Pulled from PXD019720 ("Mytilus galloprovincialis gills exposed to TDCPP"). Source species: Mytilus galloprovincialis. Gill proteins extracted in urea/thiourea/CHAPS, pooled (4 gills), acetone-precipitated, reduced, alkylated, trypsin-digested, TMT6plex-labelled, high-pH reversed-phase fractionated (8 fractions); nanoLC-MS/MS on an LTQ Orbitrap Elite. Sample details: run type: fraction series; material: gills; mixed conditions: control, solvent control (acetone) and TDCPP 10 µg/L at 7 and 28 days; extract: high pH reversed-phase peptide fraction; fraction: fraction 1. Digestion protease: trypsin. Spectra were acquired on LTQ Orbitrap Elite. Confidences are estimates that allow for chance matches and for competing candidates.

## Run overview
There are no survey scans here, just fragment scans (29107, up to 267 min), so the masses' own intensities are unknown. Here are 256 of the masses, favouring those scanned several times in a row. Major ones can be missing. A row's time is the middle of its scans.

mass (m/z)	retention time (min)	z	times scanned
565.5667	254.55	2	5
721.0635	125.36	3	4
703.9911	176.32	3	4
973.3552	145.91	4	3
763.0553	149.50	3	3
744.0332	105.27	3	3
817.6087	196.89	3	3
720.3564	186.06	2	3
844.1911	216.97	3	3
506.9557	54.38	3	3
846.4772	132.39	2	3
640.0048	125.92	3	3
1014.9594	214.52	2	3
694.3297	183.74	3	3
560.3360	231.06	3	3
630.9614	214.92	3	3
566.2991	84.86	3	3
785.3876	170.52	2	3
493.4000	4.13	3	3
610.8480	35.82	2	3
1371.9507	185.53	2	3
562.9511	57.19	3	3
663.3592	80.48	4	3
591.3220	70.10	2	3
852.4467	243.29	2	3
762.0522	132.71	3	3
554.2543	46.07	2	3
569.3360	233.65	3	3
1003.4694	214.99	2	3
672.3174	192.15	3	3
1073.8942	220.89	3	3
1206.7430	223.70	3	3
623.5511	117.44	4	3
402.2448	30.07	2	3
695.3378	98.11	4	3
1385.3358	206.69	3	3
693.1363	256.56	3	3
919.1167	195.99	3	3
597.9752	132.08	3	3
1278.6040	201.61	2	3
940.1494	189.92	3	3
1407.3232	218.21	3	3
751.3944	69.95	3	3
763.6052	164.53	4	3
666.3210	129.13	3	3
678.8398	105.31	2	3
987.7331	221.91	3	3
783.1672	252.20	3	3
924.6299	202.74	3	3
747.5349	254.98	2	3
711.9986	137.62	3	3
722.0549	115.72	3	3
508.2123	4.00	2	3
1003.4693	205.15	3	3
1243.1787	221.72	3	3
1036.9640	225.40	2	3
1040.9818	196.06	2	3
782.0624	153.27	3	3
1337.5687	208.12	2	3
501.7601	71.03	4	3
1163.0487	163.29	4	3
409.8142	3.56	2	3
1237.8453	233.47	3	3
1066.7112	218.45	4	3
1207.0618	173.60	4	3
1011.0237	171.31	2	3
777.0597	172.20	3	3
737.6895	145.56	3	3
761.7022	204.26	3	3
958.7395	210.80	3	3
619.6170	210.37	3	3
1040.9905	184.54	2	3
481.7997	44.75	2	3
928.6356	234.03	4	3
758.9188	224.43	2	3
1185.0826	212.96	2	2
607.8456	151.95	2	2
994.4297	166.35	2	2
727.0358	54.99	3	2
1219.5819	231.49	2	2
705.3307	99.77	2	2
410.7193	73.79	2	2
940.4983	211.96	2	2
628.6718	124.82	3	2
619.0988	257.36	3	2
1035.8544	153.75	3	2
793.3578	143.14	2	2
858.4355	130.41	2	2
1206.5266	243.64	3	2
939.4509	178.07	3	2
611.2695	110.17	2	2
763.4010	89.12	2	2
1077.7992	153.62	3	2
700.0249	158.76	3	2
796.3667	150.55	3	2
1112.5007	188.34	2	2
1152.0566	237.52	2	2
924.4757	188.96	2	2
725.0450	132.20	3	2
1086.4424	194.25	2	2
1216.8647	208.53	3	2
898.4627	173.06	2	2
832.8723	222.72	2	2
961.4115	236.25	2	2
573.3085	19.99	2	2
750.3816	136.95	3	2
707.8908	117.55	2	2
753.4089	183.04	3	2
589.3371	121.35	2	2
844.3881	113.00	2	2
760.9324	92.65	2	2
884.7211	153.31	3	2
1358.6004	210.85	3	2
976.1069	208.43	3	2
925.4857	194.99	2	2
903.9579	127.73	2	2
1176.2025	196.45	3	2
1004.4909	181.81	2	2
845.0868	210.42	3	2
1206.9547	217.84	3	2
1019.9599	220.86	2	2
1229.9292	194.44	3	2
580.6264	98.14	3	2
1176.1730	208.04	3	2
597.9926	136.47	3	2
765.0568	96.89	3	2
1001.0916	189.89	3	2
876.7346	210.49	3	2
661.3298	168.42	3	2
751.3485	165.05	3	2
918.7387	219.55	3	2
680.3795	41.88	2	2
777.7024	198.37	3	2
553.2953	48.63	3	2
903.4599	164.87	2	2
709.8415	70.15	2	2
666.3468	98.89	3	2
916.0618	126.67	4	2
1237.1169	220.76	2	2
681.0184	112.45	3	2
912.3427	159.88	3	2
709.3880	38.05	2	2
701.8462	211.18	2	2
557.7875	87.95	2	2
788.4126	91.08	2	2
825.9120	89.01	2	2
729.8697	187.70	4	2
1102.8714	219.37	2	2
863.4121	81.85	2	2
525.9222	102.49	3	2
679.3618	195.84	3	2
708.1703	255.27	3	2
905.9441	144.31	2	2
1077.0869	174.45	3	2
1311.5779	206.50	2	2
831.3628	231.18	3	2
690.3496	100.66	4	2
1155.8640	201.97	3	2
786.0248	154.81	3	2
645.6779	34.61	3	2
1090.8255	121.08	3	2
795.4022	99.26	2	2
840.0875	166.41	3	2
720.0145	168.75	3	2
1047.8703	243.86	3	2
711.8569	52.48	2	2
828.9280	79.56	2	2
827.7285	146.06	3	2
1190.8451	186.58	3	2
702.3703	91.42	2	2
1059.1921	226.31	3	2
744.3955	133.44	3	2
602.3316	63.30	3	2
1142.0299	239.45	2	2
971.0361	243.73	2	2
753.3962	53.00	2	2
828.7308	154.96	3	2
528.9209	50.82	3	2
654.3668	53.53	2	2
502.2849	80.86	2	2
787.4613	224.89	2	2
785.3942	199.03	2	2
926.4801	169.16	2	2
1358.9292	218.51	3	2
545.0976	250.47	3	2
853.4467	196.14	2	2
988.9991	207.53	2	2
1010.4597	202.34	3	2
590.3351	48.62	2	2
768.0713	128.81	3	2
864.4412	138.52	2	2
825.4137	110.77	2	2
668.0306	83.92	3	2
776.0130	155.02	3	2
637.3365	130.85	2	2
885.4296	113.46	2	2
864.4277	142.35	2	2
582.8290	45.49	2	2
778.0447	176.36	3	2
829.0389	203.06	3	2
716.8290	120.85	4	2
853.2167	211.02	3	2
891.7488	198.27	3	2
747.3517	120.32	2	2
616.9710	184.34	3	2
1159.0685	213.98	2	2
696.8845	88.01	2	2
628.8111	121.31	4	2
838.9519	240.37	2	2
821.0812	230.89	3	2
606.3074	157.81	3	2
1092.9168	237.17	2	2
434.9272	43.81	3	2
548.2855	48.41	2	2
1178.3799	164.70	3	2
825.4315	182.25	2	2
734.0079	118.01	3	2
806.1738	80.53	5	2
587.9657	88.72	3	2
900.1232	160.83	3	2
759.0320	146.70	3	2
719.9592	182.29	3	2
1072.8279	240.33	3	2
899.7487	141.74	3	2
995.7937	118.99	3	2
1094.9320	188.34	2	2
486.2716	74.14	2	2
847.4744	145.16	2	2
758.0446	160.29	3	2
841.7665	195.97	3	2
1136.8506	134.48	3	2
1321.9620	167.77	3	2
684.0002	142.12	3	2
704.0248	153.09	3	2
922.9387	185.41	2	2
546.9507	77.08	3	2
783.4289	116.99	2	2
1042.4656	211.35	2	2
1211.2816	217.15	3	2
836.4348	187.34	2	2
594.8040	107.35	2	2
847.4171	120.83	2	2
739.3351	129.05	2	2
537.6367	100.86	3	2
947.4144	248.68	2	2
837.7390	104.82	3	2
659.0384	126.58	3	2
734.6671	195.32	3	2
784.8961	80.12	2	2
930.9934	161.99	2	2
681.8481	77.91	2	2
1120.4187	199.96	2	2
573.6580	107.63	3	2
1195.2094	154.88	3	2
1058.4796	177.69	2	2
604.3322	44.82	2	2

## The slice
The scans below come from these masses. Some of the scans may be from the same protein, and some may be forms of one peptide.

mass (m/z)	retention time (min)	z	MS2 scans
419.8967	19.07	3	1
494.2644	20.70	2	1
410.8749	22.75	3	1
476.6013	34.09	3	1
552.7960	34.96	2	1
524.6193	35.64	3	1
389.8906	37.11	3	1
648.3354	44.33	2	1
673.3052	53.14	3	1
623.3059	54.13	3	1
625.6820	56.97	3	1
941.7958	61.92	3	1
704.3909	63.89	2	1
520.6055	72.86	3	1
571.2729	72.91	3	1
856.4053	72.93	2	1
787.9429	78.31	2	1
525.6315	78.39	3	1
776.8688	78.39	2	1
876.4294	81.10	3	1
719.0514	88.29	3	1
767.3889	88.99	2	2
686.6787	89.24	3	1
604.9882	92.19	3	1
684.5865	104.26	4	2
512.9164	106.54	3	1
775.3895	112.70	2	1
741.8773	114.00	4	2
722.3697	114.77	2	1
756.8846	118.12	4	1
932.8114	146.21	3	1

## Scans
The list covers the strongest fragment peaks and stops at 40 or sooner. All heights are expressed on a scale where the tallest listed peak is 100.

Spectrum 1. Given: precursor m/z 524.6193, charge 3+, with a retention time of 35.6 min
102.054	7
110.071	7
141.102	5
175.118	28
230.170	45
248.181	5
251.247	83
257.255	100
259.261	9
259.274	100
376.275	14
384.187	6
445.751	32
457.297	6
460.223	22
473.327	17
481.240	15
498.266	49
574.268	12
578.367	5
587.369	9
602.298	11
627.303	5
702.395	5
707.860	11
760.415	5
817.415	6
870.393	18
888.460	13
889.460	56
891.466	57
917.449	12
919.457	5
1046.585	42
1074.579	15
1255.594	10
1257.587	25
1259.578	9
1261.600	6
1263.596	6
Assignments: imm. E 102.054, y1 175.118, tag ion 230.170, y3-NH3 384.187, y4-NH3 481.240, y4 498.266, y5 627.303, y7 870.393, a5 1046.585, b5 1074.579
Possible sequences:
#1 [TMT6plex]-K[TMT6plex]DNEEPPER (prob. 0.99)
Source protein: EF-hand domain-containing protein (MGAL_10B007639, A0A8B6D2T9)

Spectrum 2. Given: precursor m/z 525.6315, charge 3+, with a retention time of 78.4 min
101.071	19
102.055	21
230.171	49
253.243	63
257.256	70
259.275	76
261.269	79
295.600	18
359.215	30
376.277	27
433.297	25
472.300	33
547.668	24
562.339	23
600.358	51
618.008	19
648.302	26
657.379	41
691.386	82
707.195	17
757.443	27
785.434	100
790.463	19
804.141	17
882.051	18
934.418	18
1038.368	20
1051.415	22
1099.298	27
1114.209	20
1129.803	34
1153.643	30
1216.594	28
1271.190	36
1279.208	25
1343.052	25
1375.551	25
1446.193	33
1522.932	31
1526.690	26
Assignments: imm. Q 101.071, imm. E 102.055, tag ion 230.171, b1 359.215, y1 376.277, y2 433.297, b2 472.300, y3 562.339, b3 600.358, b4 657.379, y4 691.386, a5 757.443, b5 785.434, y5 790.463
Possible sequences:
#1 [TMT6plex]-ELQGQVEEGK[TMT6plex] (prob. 0.99)
Source protein: Peroxin-19 (MGAL_10B046529, A0A8B6H8H9)

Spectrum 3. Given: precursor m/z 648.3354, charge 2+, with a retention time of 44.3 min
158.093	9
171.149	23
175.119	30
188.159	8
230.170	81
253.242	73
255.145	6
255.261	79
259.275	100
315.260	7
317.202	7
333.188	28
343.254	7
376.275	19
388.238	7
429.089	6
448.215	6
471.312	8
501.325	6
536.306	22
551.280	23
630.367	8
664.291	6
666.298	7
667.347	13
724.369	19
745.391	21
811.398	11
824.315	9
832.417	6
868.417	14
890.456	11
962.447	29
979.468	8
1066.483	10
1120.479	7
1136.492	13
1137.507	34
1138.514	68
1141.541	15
Assignments: y1-NH3 158.093, y1 175.119, tag ion 230.170, b1 317.202, b2 388.238, b3 501.325, y5 551.280, b4 630.367, y6 666.298, b5 745.391, b6 832.417, y9-NH3 962.447, y9 979.468
Possible sequences:
#1 [TMT6plex]-SALEDSSTTR (prob. 0.99)
Source protein: Uncharacterized protein (MGAL_10B072413, A0A8B6G800)

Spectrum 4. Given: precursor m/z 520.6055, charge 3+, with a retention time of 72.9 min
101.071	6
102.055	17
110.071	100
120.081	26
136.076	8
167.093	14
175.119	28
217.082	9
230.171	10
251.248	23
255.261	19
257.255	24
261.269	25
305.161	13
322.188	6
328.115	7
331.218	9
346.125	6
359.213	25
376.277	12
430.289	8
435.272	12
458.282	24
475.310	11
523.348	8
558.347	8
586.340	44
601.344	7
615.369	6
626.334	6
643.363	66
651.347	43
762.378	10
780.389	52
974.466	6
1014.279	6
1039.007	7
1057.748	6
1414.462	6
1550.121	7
Assignments: imm. Q 101.071, imm. E 102.055, imm. H 110.071, imm. F 120.081, y1 175.119, ES internal 217.082, tag ion 230.171, y2-NH3 305.161, y2 322.188, ESE-H2O internal 328.115, a1 331.218, ESE internal 346.125, b1 359.213, a2 430.289, y3 435.272, b2 458.282, a3 558.347, b3 586.340, a4 615.369, b4-NH3 626.334, b4 643.363, y5 651.347, y6-H2O 762.378, y6 780.389, y8 974.466
Possible sequences:
#1 [TMT6plex]-EVQGHESELFR (prob. 0.99)
Source protein: Actin-modulator (MGAL_10B052904, A0A8B6HHG6)

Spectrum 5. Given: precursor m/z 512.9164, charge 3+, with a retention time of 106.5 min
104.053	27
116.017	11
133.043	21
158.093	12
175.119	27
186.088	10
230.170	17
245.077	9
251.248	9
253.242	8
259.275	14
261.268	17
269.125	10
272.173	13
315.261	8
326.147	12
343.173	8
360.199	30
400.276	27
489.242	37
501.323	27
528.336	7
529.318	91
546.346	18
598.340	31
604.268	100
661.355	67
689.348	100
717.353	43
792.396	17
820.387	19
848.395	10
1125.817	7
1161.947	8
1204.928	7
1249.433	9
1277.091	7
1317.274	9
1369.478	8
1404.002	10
Assignments: imm. M 104.053, imm. C(cam) 133.043, y1-NH3 158.093, y1 175.119, GQ internal 186.088, tag ion 230.170, DE internal 245.077, a1 315.261, y3-NH3 343.173, y3 360.199, b2 400.276, y4 489.242, a3 501.323, b3 529.318, y5 604.268, a4 661.355, b4 689.348, y6 717.353, a5 792.396, b5 820.387, y7 848.395
Possible sequences:
#1 [TMT6plex]-IGEC[Carbamidomethyl]MLDEGQR (prob. 0.99)
Source protein: Uncharacterized protein (MGAL_10B083169, A0A8B6CU91)

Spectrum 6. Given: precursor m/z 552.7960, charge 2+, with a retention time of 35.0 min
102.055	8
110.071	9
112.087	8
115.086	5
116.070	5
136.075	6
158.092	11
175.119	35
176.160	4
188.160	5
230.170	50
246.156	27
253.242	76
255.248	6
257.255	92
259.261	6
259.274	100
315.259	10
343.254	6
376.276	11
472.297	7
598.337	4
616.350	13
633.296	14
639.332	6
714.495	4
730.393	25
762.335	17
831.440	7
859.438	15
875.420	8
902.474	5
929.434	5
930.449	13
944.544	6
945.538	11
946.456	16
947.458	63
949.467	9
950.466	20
Assignments: imm. E 102.055, imm. R-NH3 112.087, y1-NH3 158.092, y1 175.119, tag ion 230.170, y2 246.156, a1 315.259, b1 343.254, b2 472.297, b4-H2O 598.337, b4 616.350, y6 633.296, b5 730.393, y7 762.335, a6 831.440, b6 859.438
Possible sequences:
#1 [TMT6plex]-IEGSNEAR (prob. 0.99)
Source protein: malate synthase (MGAL_10B009943, A0A8B6F751)

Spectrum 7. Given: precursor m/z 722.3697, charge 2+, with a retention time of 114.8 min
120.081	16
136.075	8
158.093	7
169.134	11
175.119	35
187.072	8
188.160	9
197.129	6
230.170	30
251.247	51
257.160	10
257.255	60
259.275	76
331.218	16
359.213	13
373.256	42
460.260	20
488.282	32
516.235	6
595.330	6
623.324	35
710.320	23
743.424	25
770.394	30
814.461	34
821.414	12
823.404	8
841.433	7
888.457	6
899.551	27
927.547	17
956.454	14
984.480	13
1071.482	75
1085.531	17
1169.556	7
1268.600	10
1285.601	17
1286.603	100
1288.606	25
Assignments: imm. F 120.081, imm. Y 136.075, y1-NH3 158.093, y1 175.119, AD internal 187.072, tag ion 230.170, y2-NH3 257.160, a1 331.218, b1 359.213, y3 373.256, b2 460.260, y4 488.282, a3 595.330, b3 623.324, b4 770.394, y7 821.414, b5 841.433, b6 956.454, y8 984.480, b7 1071.482, y9 1085.531
Possible sequences:
#1 [TMT6plex]-ETYFADDVVR (prob. 0.99)
Source protein: CD109 antigen (MGAL_10B009140, A0A8B6GYA0)

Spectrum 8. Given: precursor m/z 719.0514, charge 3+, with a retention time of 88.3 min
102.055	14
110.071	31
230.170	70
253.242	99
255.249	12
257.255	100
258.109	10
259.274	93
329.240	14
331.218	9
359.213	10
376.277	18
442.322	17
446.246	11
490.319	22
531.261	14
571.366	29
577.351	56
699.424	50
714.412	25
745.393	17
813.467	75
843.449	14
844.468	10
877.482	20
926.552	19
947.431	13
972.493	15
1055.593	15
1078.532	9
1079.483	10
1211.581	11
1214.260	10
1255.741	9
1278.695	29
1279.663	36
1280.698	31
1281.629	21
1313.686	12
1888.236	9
Assignments: imm. E 102.055, imm. H 110.071, tag ion 230.170, b1 329.240, y1 376.277, b2 442.322, y2 490.319, b3 571.366, y3 577.351, b4 699.424, y4 714.412, b5 813.467, y5 843.449, b6 926.552, y6 972.493, b7 1055.593, y8-H2O 1211.581
Possible sequences:
#1 [TMT6plex]-VIEQNIEQEEHSNK[TMT6plex] (prob. 0.99)
Source protein: Syntaxin 1A (MGAL_10B004817, A0A8B6G7U4)

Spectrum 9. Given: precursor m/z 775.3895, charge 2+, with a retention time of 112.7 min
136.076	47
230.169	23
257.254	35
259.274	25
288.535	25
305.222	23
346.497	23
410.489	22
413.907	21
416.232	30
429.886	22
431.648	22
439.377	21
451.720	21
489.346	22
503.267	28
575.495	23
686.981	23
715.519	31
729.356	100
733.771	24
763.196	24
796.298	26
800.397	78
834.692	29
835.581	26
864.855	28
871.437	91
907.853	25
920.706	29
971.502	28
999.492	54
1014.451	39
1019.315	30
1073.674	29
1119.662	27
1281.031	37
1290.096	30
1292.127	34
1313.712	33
Assignments: imm. Y 136.076, tag ion 230.169, b2 416.232, b3 503.267, b5 729.356, b6 800.397, b7 871.437, a8 971.502, b8 999.492
Possible sequences:
#1 [TMT6plex]-ADSPEAAQYQQL (prob. 0.98)
Source protein: EDR1/CTR1/ARMC3-like peptidase-like domain-containing protein (MGAL_10B053277, A0A8B6FWK6)

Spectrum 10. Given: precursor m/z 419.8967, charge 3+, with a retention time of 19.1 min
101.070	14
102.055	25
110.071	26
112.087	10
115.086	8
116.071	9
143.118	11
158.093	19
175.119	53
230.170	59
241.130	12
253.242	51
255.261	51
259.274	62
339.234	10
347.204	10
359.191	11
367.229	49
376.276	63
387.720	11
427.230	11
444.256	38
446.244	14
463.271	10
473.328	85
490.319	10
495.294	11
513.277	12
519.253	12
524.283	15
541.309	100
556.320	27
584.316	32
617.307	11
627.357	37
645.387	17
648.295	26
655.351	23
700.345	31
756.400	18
Assignments: imm. E 102.055, imm. R-NH3 112.087, y1-NH3 158.093, y1 175.119, tag ion 230.170, y3 347.204, b4++ 359.191, y4-NH3 427.230, y4 444.256, b2 446.244, y5-NH3 524.283, y5 541.309, b4-NH3 700.345
Possible sequences:
#1 [TMT6plex]-SERDPPTAR (prob. 0.95)
Source protein: F-box protein 16 (MGAL_10B044427, A0A8B6E1B1)

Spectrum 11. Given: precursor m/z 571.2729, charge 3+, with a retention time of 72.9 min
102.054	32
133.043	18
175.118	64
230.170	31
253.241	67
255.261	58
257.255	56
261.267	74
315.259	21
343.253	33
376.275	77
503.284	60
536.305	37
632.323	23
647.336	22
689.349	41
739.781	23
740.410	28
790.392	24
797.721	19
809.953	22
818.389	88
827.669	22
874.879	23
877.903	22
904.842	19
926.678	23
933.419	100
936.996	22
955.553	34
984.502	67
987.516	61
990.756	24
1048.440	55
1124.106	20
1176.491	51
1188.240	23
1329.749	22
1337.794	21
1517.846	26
Assignments: imm. E 102.054, imm. C(cam) 133.043, tag ion 230.170, a1 315.259, b1 343.253, y1 376.275, b2 503.284, y2 536.305, b3 632.323, y3-NH3 647.336, b4 689.349, a5 790.392, b5 818.389, b6 933.419, b7 1048.440, b8 1176.491
Possible sequences:
#1 [TMT6plex]-LC[Carbamidomethyl]EGEDDQC[Carbamidomethyl]K[TMT6plex] (prob. 0.99)
Source protein: Uncharacterized protein (MGAL_10B083169, A0A8B6CU91)

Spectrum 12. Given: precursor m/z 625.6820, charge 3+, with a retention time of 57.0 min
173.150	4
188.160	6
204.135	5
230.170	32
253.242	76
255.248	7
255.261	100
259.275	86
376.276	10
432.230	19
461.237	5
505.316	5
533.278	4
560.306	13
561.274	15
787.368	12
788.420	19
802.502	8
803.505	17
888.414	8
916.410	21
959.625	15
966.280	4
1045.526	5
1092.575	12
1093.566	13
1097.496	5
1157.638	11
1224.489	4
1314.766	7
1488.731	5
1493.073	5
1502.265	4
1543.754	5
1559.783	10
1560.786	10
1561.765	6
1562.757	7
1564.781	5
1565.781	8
Assignments: tag ion 230.170, y1 376.276, b2 432.230, y2 505.316, a3 533.278, b3 561.274, b5 787.368, a6 888.414, b6 916.410, y4 959.625, y7 1314.766
Possible sequences:
#1 [TMT6plex]-SDEPEEPK[TMT6plex]EK[TMT6plex] (prob. 0.99)
Source protein: Uncharacterized protein (MGAL_10B093023, A0A8B6CTR6)

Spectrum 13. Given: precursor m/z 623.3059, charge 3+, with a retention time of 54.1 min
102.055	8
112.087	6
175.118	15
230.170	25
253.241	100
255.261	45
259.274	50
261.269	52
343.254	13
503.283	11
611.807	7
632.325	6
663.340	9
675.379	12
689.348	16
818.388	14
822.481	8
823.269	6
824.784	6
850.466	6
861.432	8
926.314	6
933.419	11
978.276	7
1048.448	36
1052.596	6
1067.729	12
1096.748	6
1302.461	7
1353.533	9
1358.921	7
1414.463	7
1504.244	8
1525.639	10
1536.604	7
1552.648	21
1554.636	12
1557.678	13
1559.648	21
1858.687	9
Against scan 11, this peptide measures about 156.10 Da heavier. The peaks in common include that scan's b1, b2, b3, b4, b5, b6 and b7.
Assignments: imm. E 102.055, imm. R-NH3 112.087, y1 175.118, tag ion 230.170, b1 343.254, b2 503.283, b3 632.325, y3-NH3 675.379, b4 689.348, b5 818.388, b6 933.419, b7 1048.448, y10 1525.639
Possible sequences:
#1 [TMT6plex]-LC[Carbamidomethyl]EGEDDQC[Carbamidomethyl]K[TMT6plex]R (prob. 0.99)
Source protein: Uncharacterized protein (MGAL_10B083169, A0A8B6CU91)

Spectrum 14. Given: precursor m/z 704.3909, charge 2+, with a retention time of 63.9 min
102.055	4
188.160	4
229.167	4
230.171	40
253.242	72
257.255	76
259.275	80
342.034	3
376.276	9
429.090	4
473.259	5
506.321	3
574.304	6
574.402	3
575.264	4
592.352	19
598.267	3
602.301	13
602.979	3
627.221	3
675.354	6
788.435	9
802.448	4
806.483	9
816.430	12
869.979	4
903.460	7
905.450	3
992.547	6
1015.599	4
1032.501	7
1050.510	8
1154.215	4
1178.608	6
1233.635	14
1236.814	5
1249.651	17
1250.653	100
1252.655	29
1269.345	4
Assignments: imm. E 102.055, tag ion 230.171, y1 376.276, b3 473.259, a4 574.304, y3 592.352, b4 602.301, a6 788.435, y5 806.483, b6 816.430, b7 903.460, y7 992.547, b8 1032.501
Possible sequences:
#1 [TMT6plex]-GEGETISEK[TMT6plex] (prob. 0.90)
Source protein: DnaJ homolog subfamily A member 2 (MGAL_10B049415, A0A8B6CJG7)

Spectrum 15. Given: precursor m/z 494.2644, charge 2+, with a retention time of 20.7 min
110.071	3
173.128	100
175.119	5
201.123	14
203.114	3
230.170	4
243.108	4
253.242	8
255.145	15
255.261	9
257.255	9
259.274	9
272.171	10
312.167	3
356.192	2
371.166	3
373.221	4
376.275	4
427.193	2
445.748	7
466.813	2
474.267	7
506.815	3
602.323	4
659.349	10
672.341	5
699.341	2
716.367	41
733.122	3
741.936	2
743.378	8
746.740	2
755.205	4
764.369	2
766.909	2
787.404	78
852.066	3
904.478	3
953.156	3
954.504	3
Assignments: a2 173.128, y1 175.119, b2 201.123, GGQ internal 243.108, y2-NH3 255.145, y2 272.171, y3-NH3 356.192, y3 373.221, y4 474.267, y5 602.323, y6 659.349, y8 787.404
Possible sequences:
#1 SIAGGQTTPR (prob. 0.99)
Source protein: eIF4G (A0A140D2S1)

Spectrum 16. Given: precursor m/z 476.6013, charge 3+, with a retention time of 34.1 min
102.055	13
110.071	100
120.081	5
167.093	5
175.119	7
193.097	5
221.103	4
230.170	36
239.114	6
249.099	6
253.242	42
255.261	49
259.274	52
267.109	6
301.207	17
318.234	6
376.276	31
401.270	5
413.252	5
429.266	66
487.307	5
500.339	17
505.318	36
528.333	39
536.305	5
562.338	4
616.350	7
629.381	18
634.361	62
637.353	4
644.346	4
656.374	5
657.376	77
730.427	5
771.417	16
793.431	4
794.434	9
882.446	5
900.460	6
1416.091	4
Assignments: imm. E 102.055, imm. H 110.071, tag ion 230.170, EH-CO internal 239.114, EH-H2O internal 249.099, EH internal 267.109, b1 301.207, y1 376.276, a2 401.270, b2 429.266, y2-H2O 487.307, a3 500.339, y2 505.318, b3 528.333, y3-H2O 616.350, a4 629.381, y3 634.361, b4 657.376, y4 771.417, b5 794.434, y5-H2O 882.446, y5 900.460
Possible sequences:
#1 [TMT6plex]-AQVEHEEK[TMT6plex] (prob. 0.99)
Source protein: Coiled-coil domain-containing protein 6 (MGAL_10B034825, A0A8B6BTM7)

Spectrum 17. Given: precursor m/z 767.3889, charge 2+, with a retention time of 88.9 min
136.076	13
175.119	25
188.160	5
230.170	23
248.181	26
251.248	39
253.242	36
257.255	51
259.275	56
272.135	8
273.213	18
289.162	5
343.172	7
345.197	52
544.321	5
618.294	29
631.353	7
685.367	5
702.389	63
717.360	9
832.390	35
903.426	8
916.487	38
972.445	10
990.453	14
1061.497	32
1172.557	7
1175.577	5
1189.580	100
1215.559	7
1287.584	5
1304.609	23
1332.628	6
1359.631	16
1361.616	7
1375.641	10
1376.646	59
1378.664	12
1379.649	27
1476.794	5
Assignments: y1 175.119, tag ion 230.170, y2-NH3 272.135, y2 289.162, y3-NH3 343.172, b1 345.197, y5 544.321, b4 618.294, y6 631.353, y7-NH3 685.367, y7 702.389, b5 717.360, b6 832.390, b7 903.426, y9 916.487, b8-H2O 972.445, b8 990.453, b9 1061.497, y12-NH3 1172.557, y12 1189.580
Possible sequences:
#1 [TMT6plex]-N[Deamidated]GTDVDASALANR (prob. 0.99)
Source protein: Caspase 7 (MGAL_10B020689, A0A8B6CB06)

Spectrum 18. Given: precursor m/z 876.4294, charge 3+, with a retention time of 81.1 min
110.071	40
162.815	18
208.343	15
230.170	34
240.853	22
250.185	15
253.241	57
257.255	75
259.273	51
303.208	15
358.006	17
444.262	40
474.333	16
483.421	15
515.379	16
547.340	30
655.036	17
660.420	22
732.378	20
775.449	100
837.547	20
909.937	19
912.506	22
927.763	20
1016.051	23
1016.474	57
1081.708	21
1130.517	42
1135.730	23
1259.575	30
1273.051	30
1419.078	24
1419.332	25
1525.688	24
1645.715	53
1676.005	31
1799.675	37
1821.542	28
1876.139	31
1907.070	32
Assignments: imm. H 110.071, tag ion 230.170, b2 444.262, y3 547.340, y4 660.420, y5 775.449, y6 912.506, b7 1016.474, b8 1130.517, b9 1259.575
Possible sequences:
#1 [TMT6plex]-VDNTQNDNEVGNDAHDIGNK[TMT6plex] (prob. 0.90)
Source protein: SAM domain-containing protein (MGAL_10B032726, A0A8B6EMG7)

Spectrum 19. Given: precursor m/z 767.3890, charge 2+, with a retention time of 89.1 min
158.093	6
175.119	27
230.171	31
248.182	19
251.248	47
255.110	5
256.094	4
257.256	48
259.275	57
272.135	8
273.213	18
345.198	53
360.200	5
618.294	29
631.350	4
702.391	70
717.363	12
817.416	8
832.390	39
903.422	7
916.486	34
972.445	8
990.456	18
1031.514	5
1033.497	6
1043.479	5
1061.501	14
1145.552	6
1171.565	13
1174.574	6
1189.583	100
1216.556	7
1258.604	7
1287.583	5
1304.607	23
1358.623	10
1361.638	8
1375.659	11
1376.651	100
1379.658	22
Same precursor as scan 17 and at about the same time. The peaks in common include that scan's b7, b8, b9, y1, y6, y7, y9 and y12.
Assignments: y1-NH3 158.093, y1 175.119, tag ion 230.171, y2-NH3 272.135, b1 345.198, y3 360.200, b4 618.294, y6 631.350, y7 702.391, b5 717.363, y8 817.416, b6 832.390, b7 903.422, y9 916.486, b8-H2O 972.445, b8 990.456, y10 1031.514, a9 1033.497, b9-H2O 1043.479, b9 1061.501, y12-H2O 1171.565, b10 1174.574, y12 1189.583
Possible sequences:
#1 [TMT6plex]-N[Deamidated]GTDVDASALANR (prob. 0.99)
Source protein: Caspase 7 (MGAL_10B020689, A0A8B6CB06)

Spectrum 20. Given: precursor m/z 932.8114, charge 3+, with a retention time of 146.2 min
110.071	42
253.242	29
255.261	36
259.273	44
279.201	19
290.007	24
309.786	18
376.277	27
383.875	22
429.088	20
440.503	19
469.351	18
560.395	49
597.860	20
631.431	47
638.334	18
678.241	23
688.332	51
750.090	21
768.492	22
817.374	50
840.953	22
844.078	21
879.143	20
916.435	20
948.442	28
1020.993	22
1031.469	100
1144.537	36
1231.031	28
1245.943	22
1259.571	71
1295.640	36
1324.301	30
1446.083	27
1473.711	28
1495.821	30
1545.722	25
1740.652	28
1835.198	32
Assignments: imm. H 110.071, y1 376.277, y3 560.395, y4 631.431, b4 688.332, y5 768.492, b5 817.374, b6 916.435, b7 1031.469, b9 1259.571, b11 1473.711
Possible sequences:
#1 [TMT6plex]-AEEEEVDIDLTDPDVEHAAIK[TMT6plex] (prob. 0.99)
Source protein: Peroxin-19 (MGAL_10B046529, A0A8B6H8H9)

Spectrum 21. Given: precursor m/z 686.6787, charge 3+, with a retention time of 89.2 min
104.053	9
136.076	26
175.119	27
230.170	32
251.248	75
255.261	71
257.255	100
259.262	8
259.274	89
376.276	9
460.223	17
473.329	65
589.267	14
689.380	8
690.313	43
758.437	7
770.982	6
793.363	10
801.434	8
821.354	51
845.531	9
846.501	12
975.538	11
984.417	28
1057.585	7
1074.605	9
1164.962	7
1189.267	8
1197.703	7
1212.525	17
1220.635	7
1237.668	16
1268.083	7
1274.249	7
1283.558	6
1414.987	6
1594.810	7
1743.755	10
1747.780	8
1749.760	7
Assignments: imm. M 104.053, imm. Y 136.076, y1 175.119, tag ion 230.170, b2 460.223, b3 589.267, b4 690.313, y4-NH3 758.437, a5 793.363, b5 821.354, y5 846.501, y6 975.538, b6 984.417, y7-NH3 1057.585, y7 1074.605, b8 1212.525, y8-NH3 1220.635, y8 1237.668, b9 1283.558
Possible sequences:
#1 [TMT6plex]-DDETMYVEAQK[TMT6plex]DR (prob. 0.99)
Source protein: Arp2/3 complex 34 kDa subunit (MGAL_10B049048, A0A8B6CTE1)

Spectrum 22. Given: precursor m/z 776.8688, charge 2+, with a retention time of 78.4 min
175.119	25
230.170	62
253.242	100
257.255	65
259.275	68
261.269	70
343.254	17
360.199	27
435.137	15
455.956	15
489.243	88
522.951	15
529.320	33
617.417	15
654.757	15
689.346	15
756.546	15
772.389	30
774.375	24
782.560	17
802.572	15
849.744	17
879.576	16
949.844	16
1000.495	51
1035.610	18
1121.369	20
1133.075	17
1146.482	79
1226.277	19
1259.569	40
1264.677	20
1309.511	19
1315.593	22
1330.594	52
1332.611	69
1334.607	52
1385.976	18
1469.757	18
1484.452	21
Compared with scan 5, this peptide measures about 16.00 Da heavier. The peaks in common include scan 5's b3, b4, y1, y3 and y4.
Assignments: y1 175.119, tag ion 230.170, b1 343.254, y3 360.199, y4 489.243, b3 529.320, b4 689.346, b5-CH4SO 772.389, b7-CH4SO 1000.495, y10-CH4SO 1146.482
Possible sequences:
#1 [TMT6plex]-IGEC[Carbamidomethyl]M[Oxidation]LDEGQR (prob. 0.99)
Source protein: Uncharacterized protein (MGAL_10B083169, A0A8B6CU91)

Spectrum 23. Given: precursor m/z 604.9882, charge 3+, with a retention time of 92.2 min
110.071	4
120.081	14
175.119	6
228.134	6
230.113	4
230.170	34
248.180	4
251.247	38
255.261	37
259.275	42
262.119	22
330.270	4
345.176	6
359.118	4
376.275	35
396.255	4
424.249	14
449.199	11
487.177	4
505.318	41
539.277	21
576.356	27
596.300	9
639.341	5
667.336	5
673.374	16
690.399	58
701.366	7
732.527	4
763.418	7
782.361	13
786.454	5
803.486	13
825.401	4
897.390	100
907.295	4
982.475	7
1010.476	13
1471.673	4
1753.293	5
Assignments: imm. H 110.071, LN internal 228.134, tag ion 230.170, DGAD internal 359.118, y1 376.275, a2 396.255, b2 424.249, b7++ 449.199, y2 505.318, b3 539.277, y3 576.356, b4 596.300, a5 639.341, b5 667.336, y4-NH3 673.374, y4 690.399, b6 782.361, y5-NH3 786.454, y5 803.486, b7 897.390, a8 982.475, b8 1010.476
Possible sequences:
#1 [TMT6plex]-GHDGADDLLNAEK[TMT6plex] (prob. 0.99)
Source protein: Uncharacterized protein (MGAL_10B001404, A0A8B6CXQ1)

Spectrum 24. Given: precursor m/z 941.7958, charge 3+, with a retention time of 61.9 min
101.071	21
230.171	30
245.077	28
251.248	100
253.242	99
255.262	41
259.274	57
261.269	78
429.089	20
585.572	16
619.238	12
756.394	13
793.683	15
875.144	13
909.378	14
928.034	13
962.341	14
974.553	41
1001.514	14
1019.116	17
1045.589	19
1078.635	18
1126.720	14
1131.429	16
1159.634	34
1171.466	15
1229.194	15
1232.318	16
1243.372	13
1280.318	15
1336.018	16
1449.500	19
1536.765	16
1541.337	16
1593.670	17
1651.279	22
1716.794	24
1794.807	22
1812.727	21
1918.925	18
Assignments: imm. Q 101.071, tag ion 230.171, y2-H2O 245.077, b4 974.553, b5 1045.589, b6 1159.634
Possible sequences:
#1 [TMT6plex]-K[TMT6plex]EEEANAENK[TMT6plex]EDTQQEED (prob. 0.60)
#2 something else (prob. 0.40)
Source protein: Leucine-rich repeat-containing protein 23 (MGAL_10B057883, A0A8B6G4H2), if the peptide is right

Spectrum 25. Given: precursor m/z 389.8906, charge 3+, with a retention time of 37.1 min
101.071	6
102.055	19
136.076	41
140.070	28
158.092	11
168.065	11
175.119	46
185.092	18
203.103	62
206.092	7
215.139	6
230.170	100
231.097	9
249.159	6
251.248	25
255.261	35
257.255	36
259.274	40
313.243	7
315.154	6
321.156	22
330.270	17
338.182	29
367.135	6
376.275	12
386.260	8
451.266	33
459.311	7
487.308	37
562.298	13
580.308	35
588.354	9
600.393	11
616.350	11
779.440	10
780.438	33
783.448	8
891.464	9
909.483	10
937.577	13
Assignments: imm. E 102.055, imm. Y 136.076, y1-NH3 158.092, y1 175.119, a2 203.103, tag ion 230.170, b2 231.097, y2-NH3 321.156, y2 338.182, y3 451.266, y4-H2O 562.298, y4 580.308, b3 588.354, K[TMT6plex]EL internal 600.393, EK[TMT6plex]E internal 616.350
Possible sequences:
#1 TEK[TMT6plex]ELYR (prob. 0.99)
Source protein: Actin-modulator (MGAL_10B052904, A0A8B6HHG6)

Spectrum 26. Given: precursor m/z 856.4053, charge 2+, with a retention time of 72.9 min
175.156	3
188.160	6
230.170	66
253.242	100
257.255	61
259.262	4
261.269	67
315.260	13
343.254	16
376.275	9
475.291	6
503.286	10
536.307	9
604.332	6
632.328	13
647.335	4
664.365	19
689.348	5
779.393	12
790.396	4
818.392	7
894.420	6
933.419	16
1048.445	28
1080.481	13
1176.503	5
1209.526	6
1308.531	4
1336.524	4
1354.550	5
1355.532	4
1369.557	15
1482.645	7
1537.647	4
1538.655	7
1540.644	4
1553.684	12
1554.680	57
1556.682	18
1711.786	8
The same neutral mass as scan 11, at another charge and at about the same time. The peaks in common include scan 11's b3, b4, b5, b6, b7, b8, y1 and y2.
Assignments: tag ion 230.170, a1 315.260, b1 343.254, y1 376.275, a2 475.291, b2 503.286, y2 536.307, a3 604.332, b3 632.328, y3-NH3 647.335, y3 664.365, b4 689.348, y4 779.393, a5 790.396, b5 818.392, y5 894.420, b6 933.419, b7 1048.445, y7 1080.481, b8 1176.503, y8 1209.526, b9 1336.524, y9 1369.557
Possible sequences:
#1 [TMT6plex]-LC[Carbamidomethyl]EGEDDQC[Carbamidomethyl]K[TMT6plex] (prob. 0.99)
Source protein: Uncharacterized protein (MGAL_10B083169, A0A8B6CU91)

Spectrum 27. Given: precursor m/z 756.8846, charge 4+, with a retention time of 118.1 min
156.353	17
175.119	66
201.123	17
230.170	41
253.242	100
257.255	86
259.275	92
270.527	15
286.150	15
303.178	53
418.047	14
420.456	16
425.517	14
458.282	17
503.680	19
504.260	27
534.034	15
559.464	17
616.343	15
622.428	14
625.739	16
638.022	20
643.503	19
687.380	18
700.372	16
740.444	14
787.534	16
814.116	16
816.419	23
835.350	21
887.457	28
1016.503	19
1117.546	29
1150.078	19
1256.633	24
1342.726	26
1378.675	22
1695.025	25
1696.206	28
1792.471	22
Assignments: y1 175.119, tag ion 230.170, y2-NH3 286.150, y2 303.178, b2 458.282, y5 616.343, y6 687.380, y7 816.419, y8 887.457, y9 1016.503, y10 1117.546, y11-NH3 1256.633
Possible sequences:
#1 [TMT6plex]-LDK[TMT6plex]EEYQEEERTEAEAIAEQR (prob. 0.90)
Source protein: Leucine-rich repeat-containing protein 23 (MGAL_10B057883, A0A8B6G4H2)

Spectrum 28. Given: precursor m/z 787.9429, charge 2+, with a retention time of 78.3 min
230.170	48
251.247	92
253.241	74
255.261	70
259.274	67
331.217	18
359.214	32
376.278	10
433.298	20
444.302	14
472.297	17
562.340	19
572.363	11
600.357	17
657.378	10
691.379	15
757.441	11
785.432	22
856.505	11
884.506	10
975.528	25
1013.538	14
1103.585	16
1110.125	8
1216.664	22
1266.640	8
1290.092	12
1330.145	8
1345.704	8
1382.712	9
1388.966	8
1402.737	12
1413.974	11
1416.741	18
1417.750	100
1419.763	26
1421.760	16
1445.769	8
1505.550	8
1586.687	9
The same neutral mass as scan 2, at another charge and at about the same time. Shared peaks include scan 2's b2, b3, b4, b5, y1, y2, y3 and y4.
Assignments: tag ion 230.170, a1 331.217, b1 359.214, y1 376.278, y2 433.298, a2 444.302, b2 472.297, y3 562.340, a3 572.363, b3 600.357, b4 657.378, y4 691.379, a5 757.441, b5 785.432, a6 856.505, b6 884.506, y7 975.528, b7 1013.538, y8 1103.585, y9 1216.664
Possible sequences:
#1 [TMT6plex]-ELQGQVEEGK[TMT6plex] (prob. 0.99)
Source protein: Peroxin-19 (MGAL_10B046529, A0A8B6H8H9)

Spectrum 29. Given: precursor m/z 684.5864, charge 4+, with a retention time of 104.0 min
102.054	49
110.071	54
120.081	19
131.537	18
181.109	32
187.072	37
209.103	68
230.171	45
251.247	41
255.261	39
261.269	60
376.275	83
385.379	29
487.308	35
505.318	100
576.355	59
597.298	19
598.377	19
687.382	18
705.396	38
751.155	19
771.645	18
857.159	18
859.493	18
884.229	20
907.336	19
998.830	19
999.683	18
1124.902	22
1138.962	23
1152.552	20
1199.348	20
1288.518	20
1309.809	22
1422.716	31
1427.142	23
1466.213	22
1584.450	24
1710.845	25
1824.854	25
Assignments: imm. E 102.054, imm. H 110.071, imm. F 120.081, a2 181.109, b2 209.103, tag ion 230.171, y1 376.275, y2-H2O 487.308, y2 505.318, y3 576.355, y4-H2O 687.382, y4 705.396
Possible sequences:
#1 HAGIEMAK[TMT6plex]EEFGEEGGEEAEK[TMT6plex] (prob. 0.90)
Source protein: Uncharacterized protein (MGAL_10B083169, A0A8B6CU91)

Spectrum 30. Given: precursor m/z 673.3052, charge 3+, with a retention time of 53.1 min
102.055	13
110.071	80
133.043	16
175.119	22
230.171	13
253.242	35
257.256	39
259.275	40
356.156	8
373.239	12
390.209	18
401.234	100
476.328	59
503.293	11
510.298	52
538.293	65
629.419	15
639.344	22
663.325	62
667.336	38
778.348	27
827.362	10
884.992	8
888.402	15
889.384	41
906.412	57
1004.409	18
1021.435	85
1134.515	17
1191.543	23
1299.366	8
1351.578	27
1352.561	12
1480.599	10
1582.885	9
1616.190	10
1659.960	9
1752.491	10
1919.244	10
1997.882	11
Assignments: imm. E 102.055, imm. H 110.071, imm. C(cam) 133.043, y1 175.119, tag ion 230.171, a3 373.239, y3 390.209, b3 401.234, y4 503.293, a4 510.298, b4 538.293, a5 639.344, y5 663.325, b5 667.336, y6 778.348, b6 827.362, y7-H2O 888.402, y7-NH3 889.384, y7 906.412, y8-NH3 1004.409, y8 1021.435, y9 1134.515, y10 1191.543, y11 1351.578
Possible sequences:
#1 [TMT6plex]-GGGHEC[Carbamidomethyl]GIDQDC[Carbamidomethyl]INTR (prob. 0.99)
Source protein: Fibulin 1/2 (MGAL_10B085651, A0A8B6H7I9)

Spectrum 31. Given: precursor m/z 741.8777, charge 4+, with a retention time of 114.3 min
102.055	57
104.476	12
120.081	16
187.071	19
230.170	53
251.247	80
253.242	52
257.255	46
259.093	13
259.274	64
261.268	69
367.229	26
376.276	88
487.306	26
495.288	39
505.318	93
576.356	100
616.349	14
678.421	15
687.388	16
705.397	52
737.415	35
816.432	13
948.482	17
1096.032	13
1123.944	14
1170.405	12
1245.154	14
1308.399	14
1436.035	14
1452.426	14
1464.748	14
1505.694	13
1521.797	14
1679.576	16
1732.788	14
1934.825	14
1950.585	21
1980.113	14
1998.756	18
Compared with scan 29, this peptide measures about 229.17 Da heavier. Shared peaks include that scan's y1, y2, y3 and y4.
Assignments: imm. E 102.055, imm. F 120.081, GE internal 187.071, tag ion 230.170, EE internal 259.093, b1 367.229, y1 376.276, y2-H2O 487.306, b3 495.288, y2 505.318, y3 576.356, K[TMT6plex]EE internal 616.349, y4-H2O 687.388, y4 705.397, b5 737.415, y5-H2O 816.432, y7 948.482
Possible sequences:
#1 [TMT6plex]-HAGIEMAK[TMT6plex]EEFGEEGGEEAEK[TMT6plex] (prob. 0.90)
Source protein: Uncharacterized protein (MGAL_10B083169, A0A8B6CU91)

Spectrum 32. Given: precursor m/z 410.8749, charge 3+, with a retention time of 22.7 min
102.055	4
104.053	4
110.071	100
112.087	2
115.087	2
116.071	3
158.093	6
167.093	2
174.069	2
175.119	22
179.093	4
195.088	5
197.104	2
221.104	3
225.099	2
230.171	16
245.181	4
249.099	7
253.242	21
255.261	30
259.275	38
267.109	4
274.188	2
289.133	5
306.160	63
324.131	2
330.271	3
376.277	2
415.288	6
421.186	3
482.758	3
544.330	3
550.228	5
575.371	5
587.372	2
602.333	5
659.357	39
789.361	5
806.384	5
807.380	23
Assignments: a1 102.055, imm. M 104.053, imm. H 110.071, imm. R-NH3 112.087, y1-NH3 158.093, HG-CO internal 167.093, y1 175.119, HG internal 195.088, tag ion 230.171, b2-H2O 249.099, b2 267.109, y2-NH3 289.133, y2 306.160, b3 324.131, GK[TMT6plex] internal 415.288, y3 421.186, y6++ 482.758, GK[TMT6plex]E internal 544.330, y4 550.228, K[TMT6plex]ED internal 602.333, GK[TMT6plex]ED internal 659.357
Possible sequences:
#1 [Acetyl]-SHGK[TMT6plex]EDMR (prob. 0.95)
Source protein: Sulfhydryl light chain (MGAL_10B031769, A0A8B6CFE5)

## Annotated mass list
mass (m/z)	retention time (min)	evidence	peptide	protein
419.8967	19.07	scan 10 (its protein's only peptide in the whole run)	[TMT6plex]-SERDPPTAR	F-box protein 16 (A0A8B6E1B1) (rests on one peptide)
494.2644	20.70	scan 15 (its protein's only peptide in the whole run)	SIAGGQTTPR	eIF4G (A0A140D2S1) (rests on one peptide)
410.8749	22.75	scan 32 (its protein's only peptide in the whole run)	[Acetyl]-SHGK[TMT6plex]EDMR	Sulfhydryl light chain (A0A8B6CFE5) (rests on one peptide)
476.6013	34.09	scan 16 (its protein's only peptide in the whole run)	[TMT6plex]-AQVEHEEK[TMT6plex]	Coiled-coil domain-containing protein 6 (A0A8B6BTM7) (rests on one peptide)
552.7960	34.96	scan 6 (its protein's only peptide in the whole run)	[TMT6plex]-IEGSNEAR	malate synthase (A0A8B6F751) (rests on one peptide)
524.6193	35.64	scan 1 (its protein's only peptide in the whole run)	[TMT6plex]-K[TMT6plex]DNEEPPER	EF-hand domain-containing protein (A0A8B6D2T9) (rests on one peptide)
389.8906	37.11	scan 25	TEK[TMT6plex]ELYR	Actin-modulator (A0A8B6HHG6)
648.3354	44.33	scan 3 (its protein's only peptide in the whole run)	[TMT6plex]-SALEDSSTTR	Uncharacterized protein (A0A8B6G800) (rests on one peptide)
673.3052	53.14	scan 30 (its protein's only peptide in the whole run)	[TMT6plex]-GGGHEC[Carbamidomethyl]GIDQDC[Carbamidomethyl]INTR	Fibulin 1/2 (A0A8B6H7I9) (rests on one peptide)
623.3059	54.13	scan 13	[TMT6plex]-LC[Carbamidomethyl]EGEDDQC[Carbamidomethyl]K[TMT6plex]R	Uncharacterized protein (A0A8B6CU91)
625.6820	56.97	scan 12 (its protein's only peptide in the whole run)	[TMT6plex]-SDEPEEPK[TMT6plex]EK[TMT6plex]	Uncharacterized protein (A0A8B6CTR6) (rests on one peptide)
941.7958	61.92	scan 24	[TMT6plex]-K[TMT6plex]EEEANAENK[TMT6plex]EDTQQEED (uncertain)	Leucine-rich repeat-containing protein 23 (A0A8B6G4H2), if the peptide is right
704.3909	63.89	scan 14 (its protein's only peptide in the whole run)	[TMT6plex]-GEGETISEK[TMT6plex]	DnaJ homolog subfamily A member 2 (A0A8B6CJG7) (rests on one peptide)
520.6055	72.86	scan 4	[TMT6plex]-EVQGHESELFR	Actin-modulator (A0A8B6HHG6)
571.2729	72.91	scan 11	[TMT6plex]-LC[Carbamidomethyl]EGEDDQC[Carbamidomethyl]K[TMT6plex]	Uncharacterized protein (A0A8B6CU91)
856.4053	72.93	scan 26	[TMT6plex]-LC[Carbamidomethyl]EGEDDQC[Carbamidomethyl]K[TMT6plex]	Uncharacterized protein (A0A8B6CU91)
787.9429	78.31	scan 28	[TMT6plex]-ELQGQVEEGK[TMT6plex]	Peroxin-19 (A0A8B6H8H9)
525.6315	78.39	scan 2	[TMT6plex]-ELQGQVEEGK[TMT6plex]	Peroxin-19 (A0A8B6H8H9)
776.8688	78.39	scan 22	[TMT6plex]-IGEC[Carbamidomethyl]M[Oxidation]LDEGQR	Uncharacterized protein (A0A8B6CU91)
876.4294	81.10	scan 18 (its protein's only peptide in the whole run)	[TMT6plex]-VDNTQNDNEVGNDAHDIGNK[TMT6plex]	SAM domain-containing protein (A0A8B6EMG7) (rests on one peptide)
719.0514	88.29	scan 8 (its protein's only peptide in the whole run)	[TMT6plex]-VIEQNIEQEEHSNK[TMT6plex]	Syntaxin 1A (A0A8B6G7U4) (rests on one peptide)
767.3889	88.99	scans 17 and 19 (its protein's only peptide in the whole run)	[TMT6plex]-N[Deamidated]GTDVDASALANR	Caspase 7 (A0A8B6CB06) (rests on one peptide)
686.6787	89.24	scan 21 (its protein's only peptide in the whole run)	[TMT6plex]-DDETMYVEAQK[TMT6plex]DR	Arp2/3 complex 34 kDa subunit (A0A8B6CTE1) (rests on one peptide)
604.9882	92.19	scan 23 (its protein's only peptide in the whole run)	[TMT6plex]-GHDGADDLLNAEK[TMT6plex]	Uncharacterized protein (A0A8B6CXQ1) (rests on one peptide)
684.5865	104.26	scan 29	HAGIEMAK[TMT6plex]EEFGEEGGEEAEK[TMT6plex]	Uncharacterized protein (A0A8B6CU91)
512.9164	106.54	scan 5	[TMT6plex]-IGEC[Carbamidomethyl]MLDEGQR	Uncharacterized protein (A0A8B6CU91)
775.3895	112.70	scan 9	[TMT6plex]-ADSPEAAQYQQL	EDR1/CTR1/ARMC3-like peptidase-like domain-containing protein (A0A8B6FWK6)
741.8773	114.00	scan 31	[TMT6plex]-HAGIEMAK[TMT6plex]EEFGEEGGEEAEK[TMT6plex]	Uncharacterized protein (A0A8B6CU91)
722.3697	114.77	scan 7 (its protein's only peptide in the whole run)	[TMT6plex]-ETYFADDVVR	CD109 antigen (A0A8B6GYA0) (rests on one peptide)
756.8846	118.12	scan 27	[TMT6plex]-LDK[TMT6plex]EEYQEEERTEAEAIAEQR	Leucine-rich repeat-containing protein 23 (A0A8B6G4H2)
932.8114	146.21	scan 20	[TMT6plex]-AEEEEVDIDLTDPDVEHAAIK[TMT6plex]	Peroxin-19 (A0A8B6H8H9)

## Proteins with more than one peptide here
- Scans 2, 20 and 28: 2 peptides of Peroxin-19 (MGAL_10B046529, A0A8B6H8H9). These scans cover residues 145-165 and 379-388 of its 797 residues.
- Scans 4 and 25: 2 peptides of Actin-modulator (MGAL_10B052904, A0A8B6HHG6). These scans cover residues 128-138 and 274-280 of its 369 residues.
- Scans 5, 11, 13, 22, 26, 29 and 31: 4 peptides of Uncharacterized protein (MGAL_10B083169, A0A8B6CU91). These scans cover residues 76-96 and 109-130 of its 242 residues.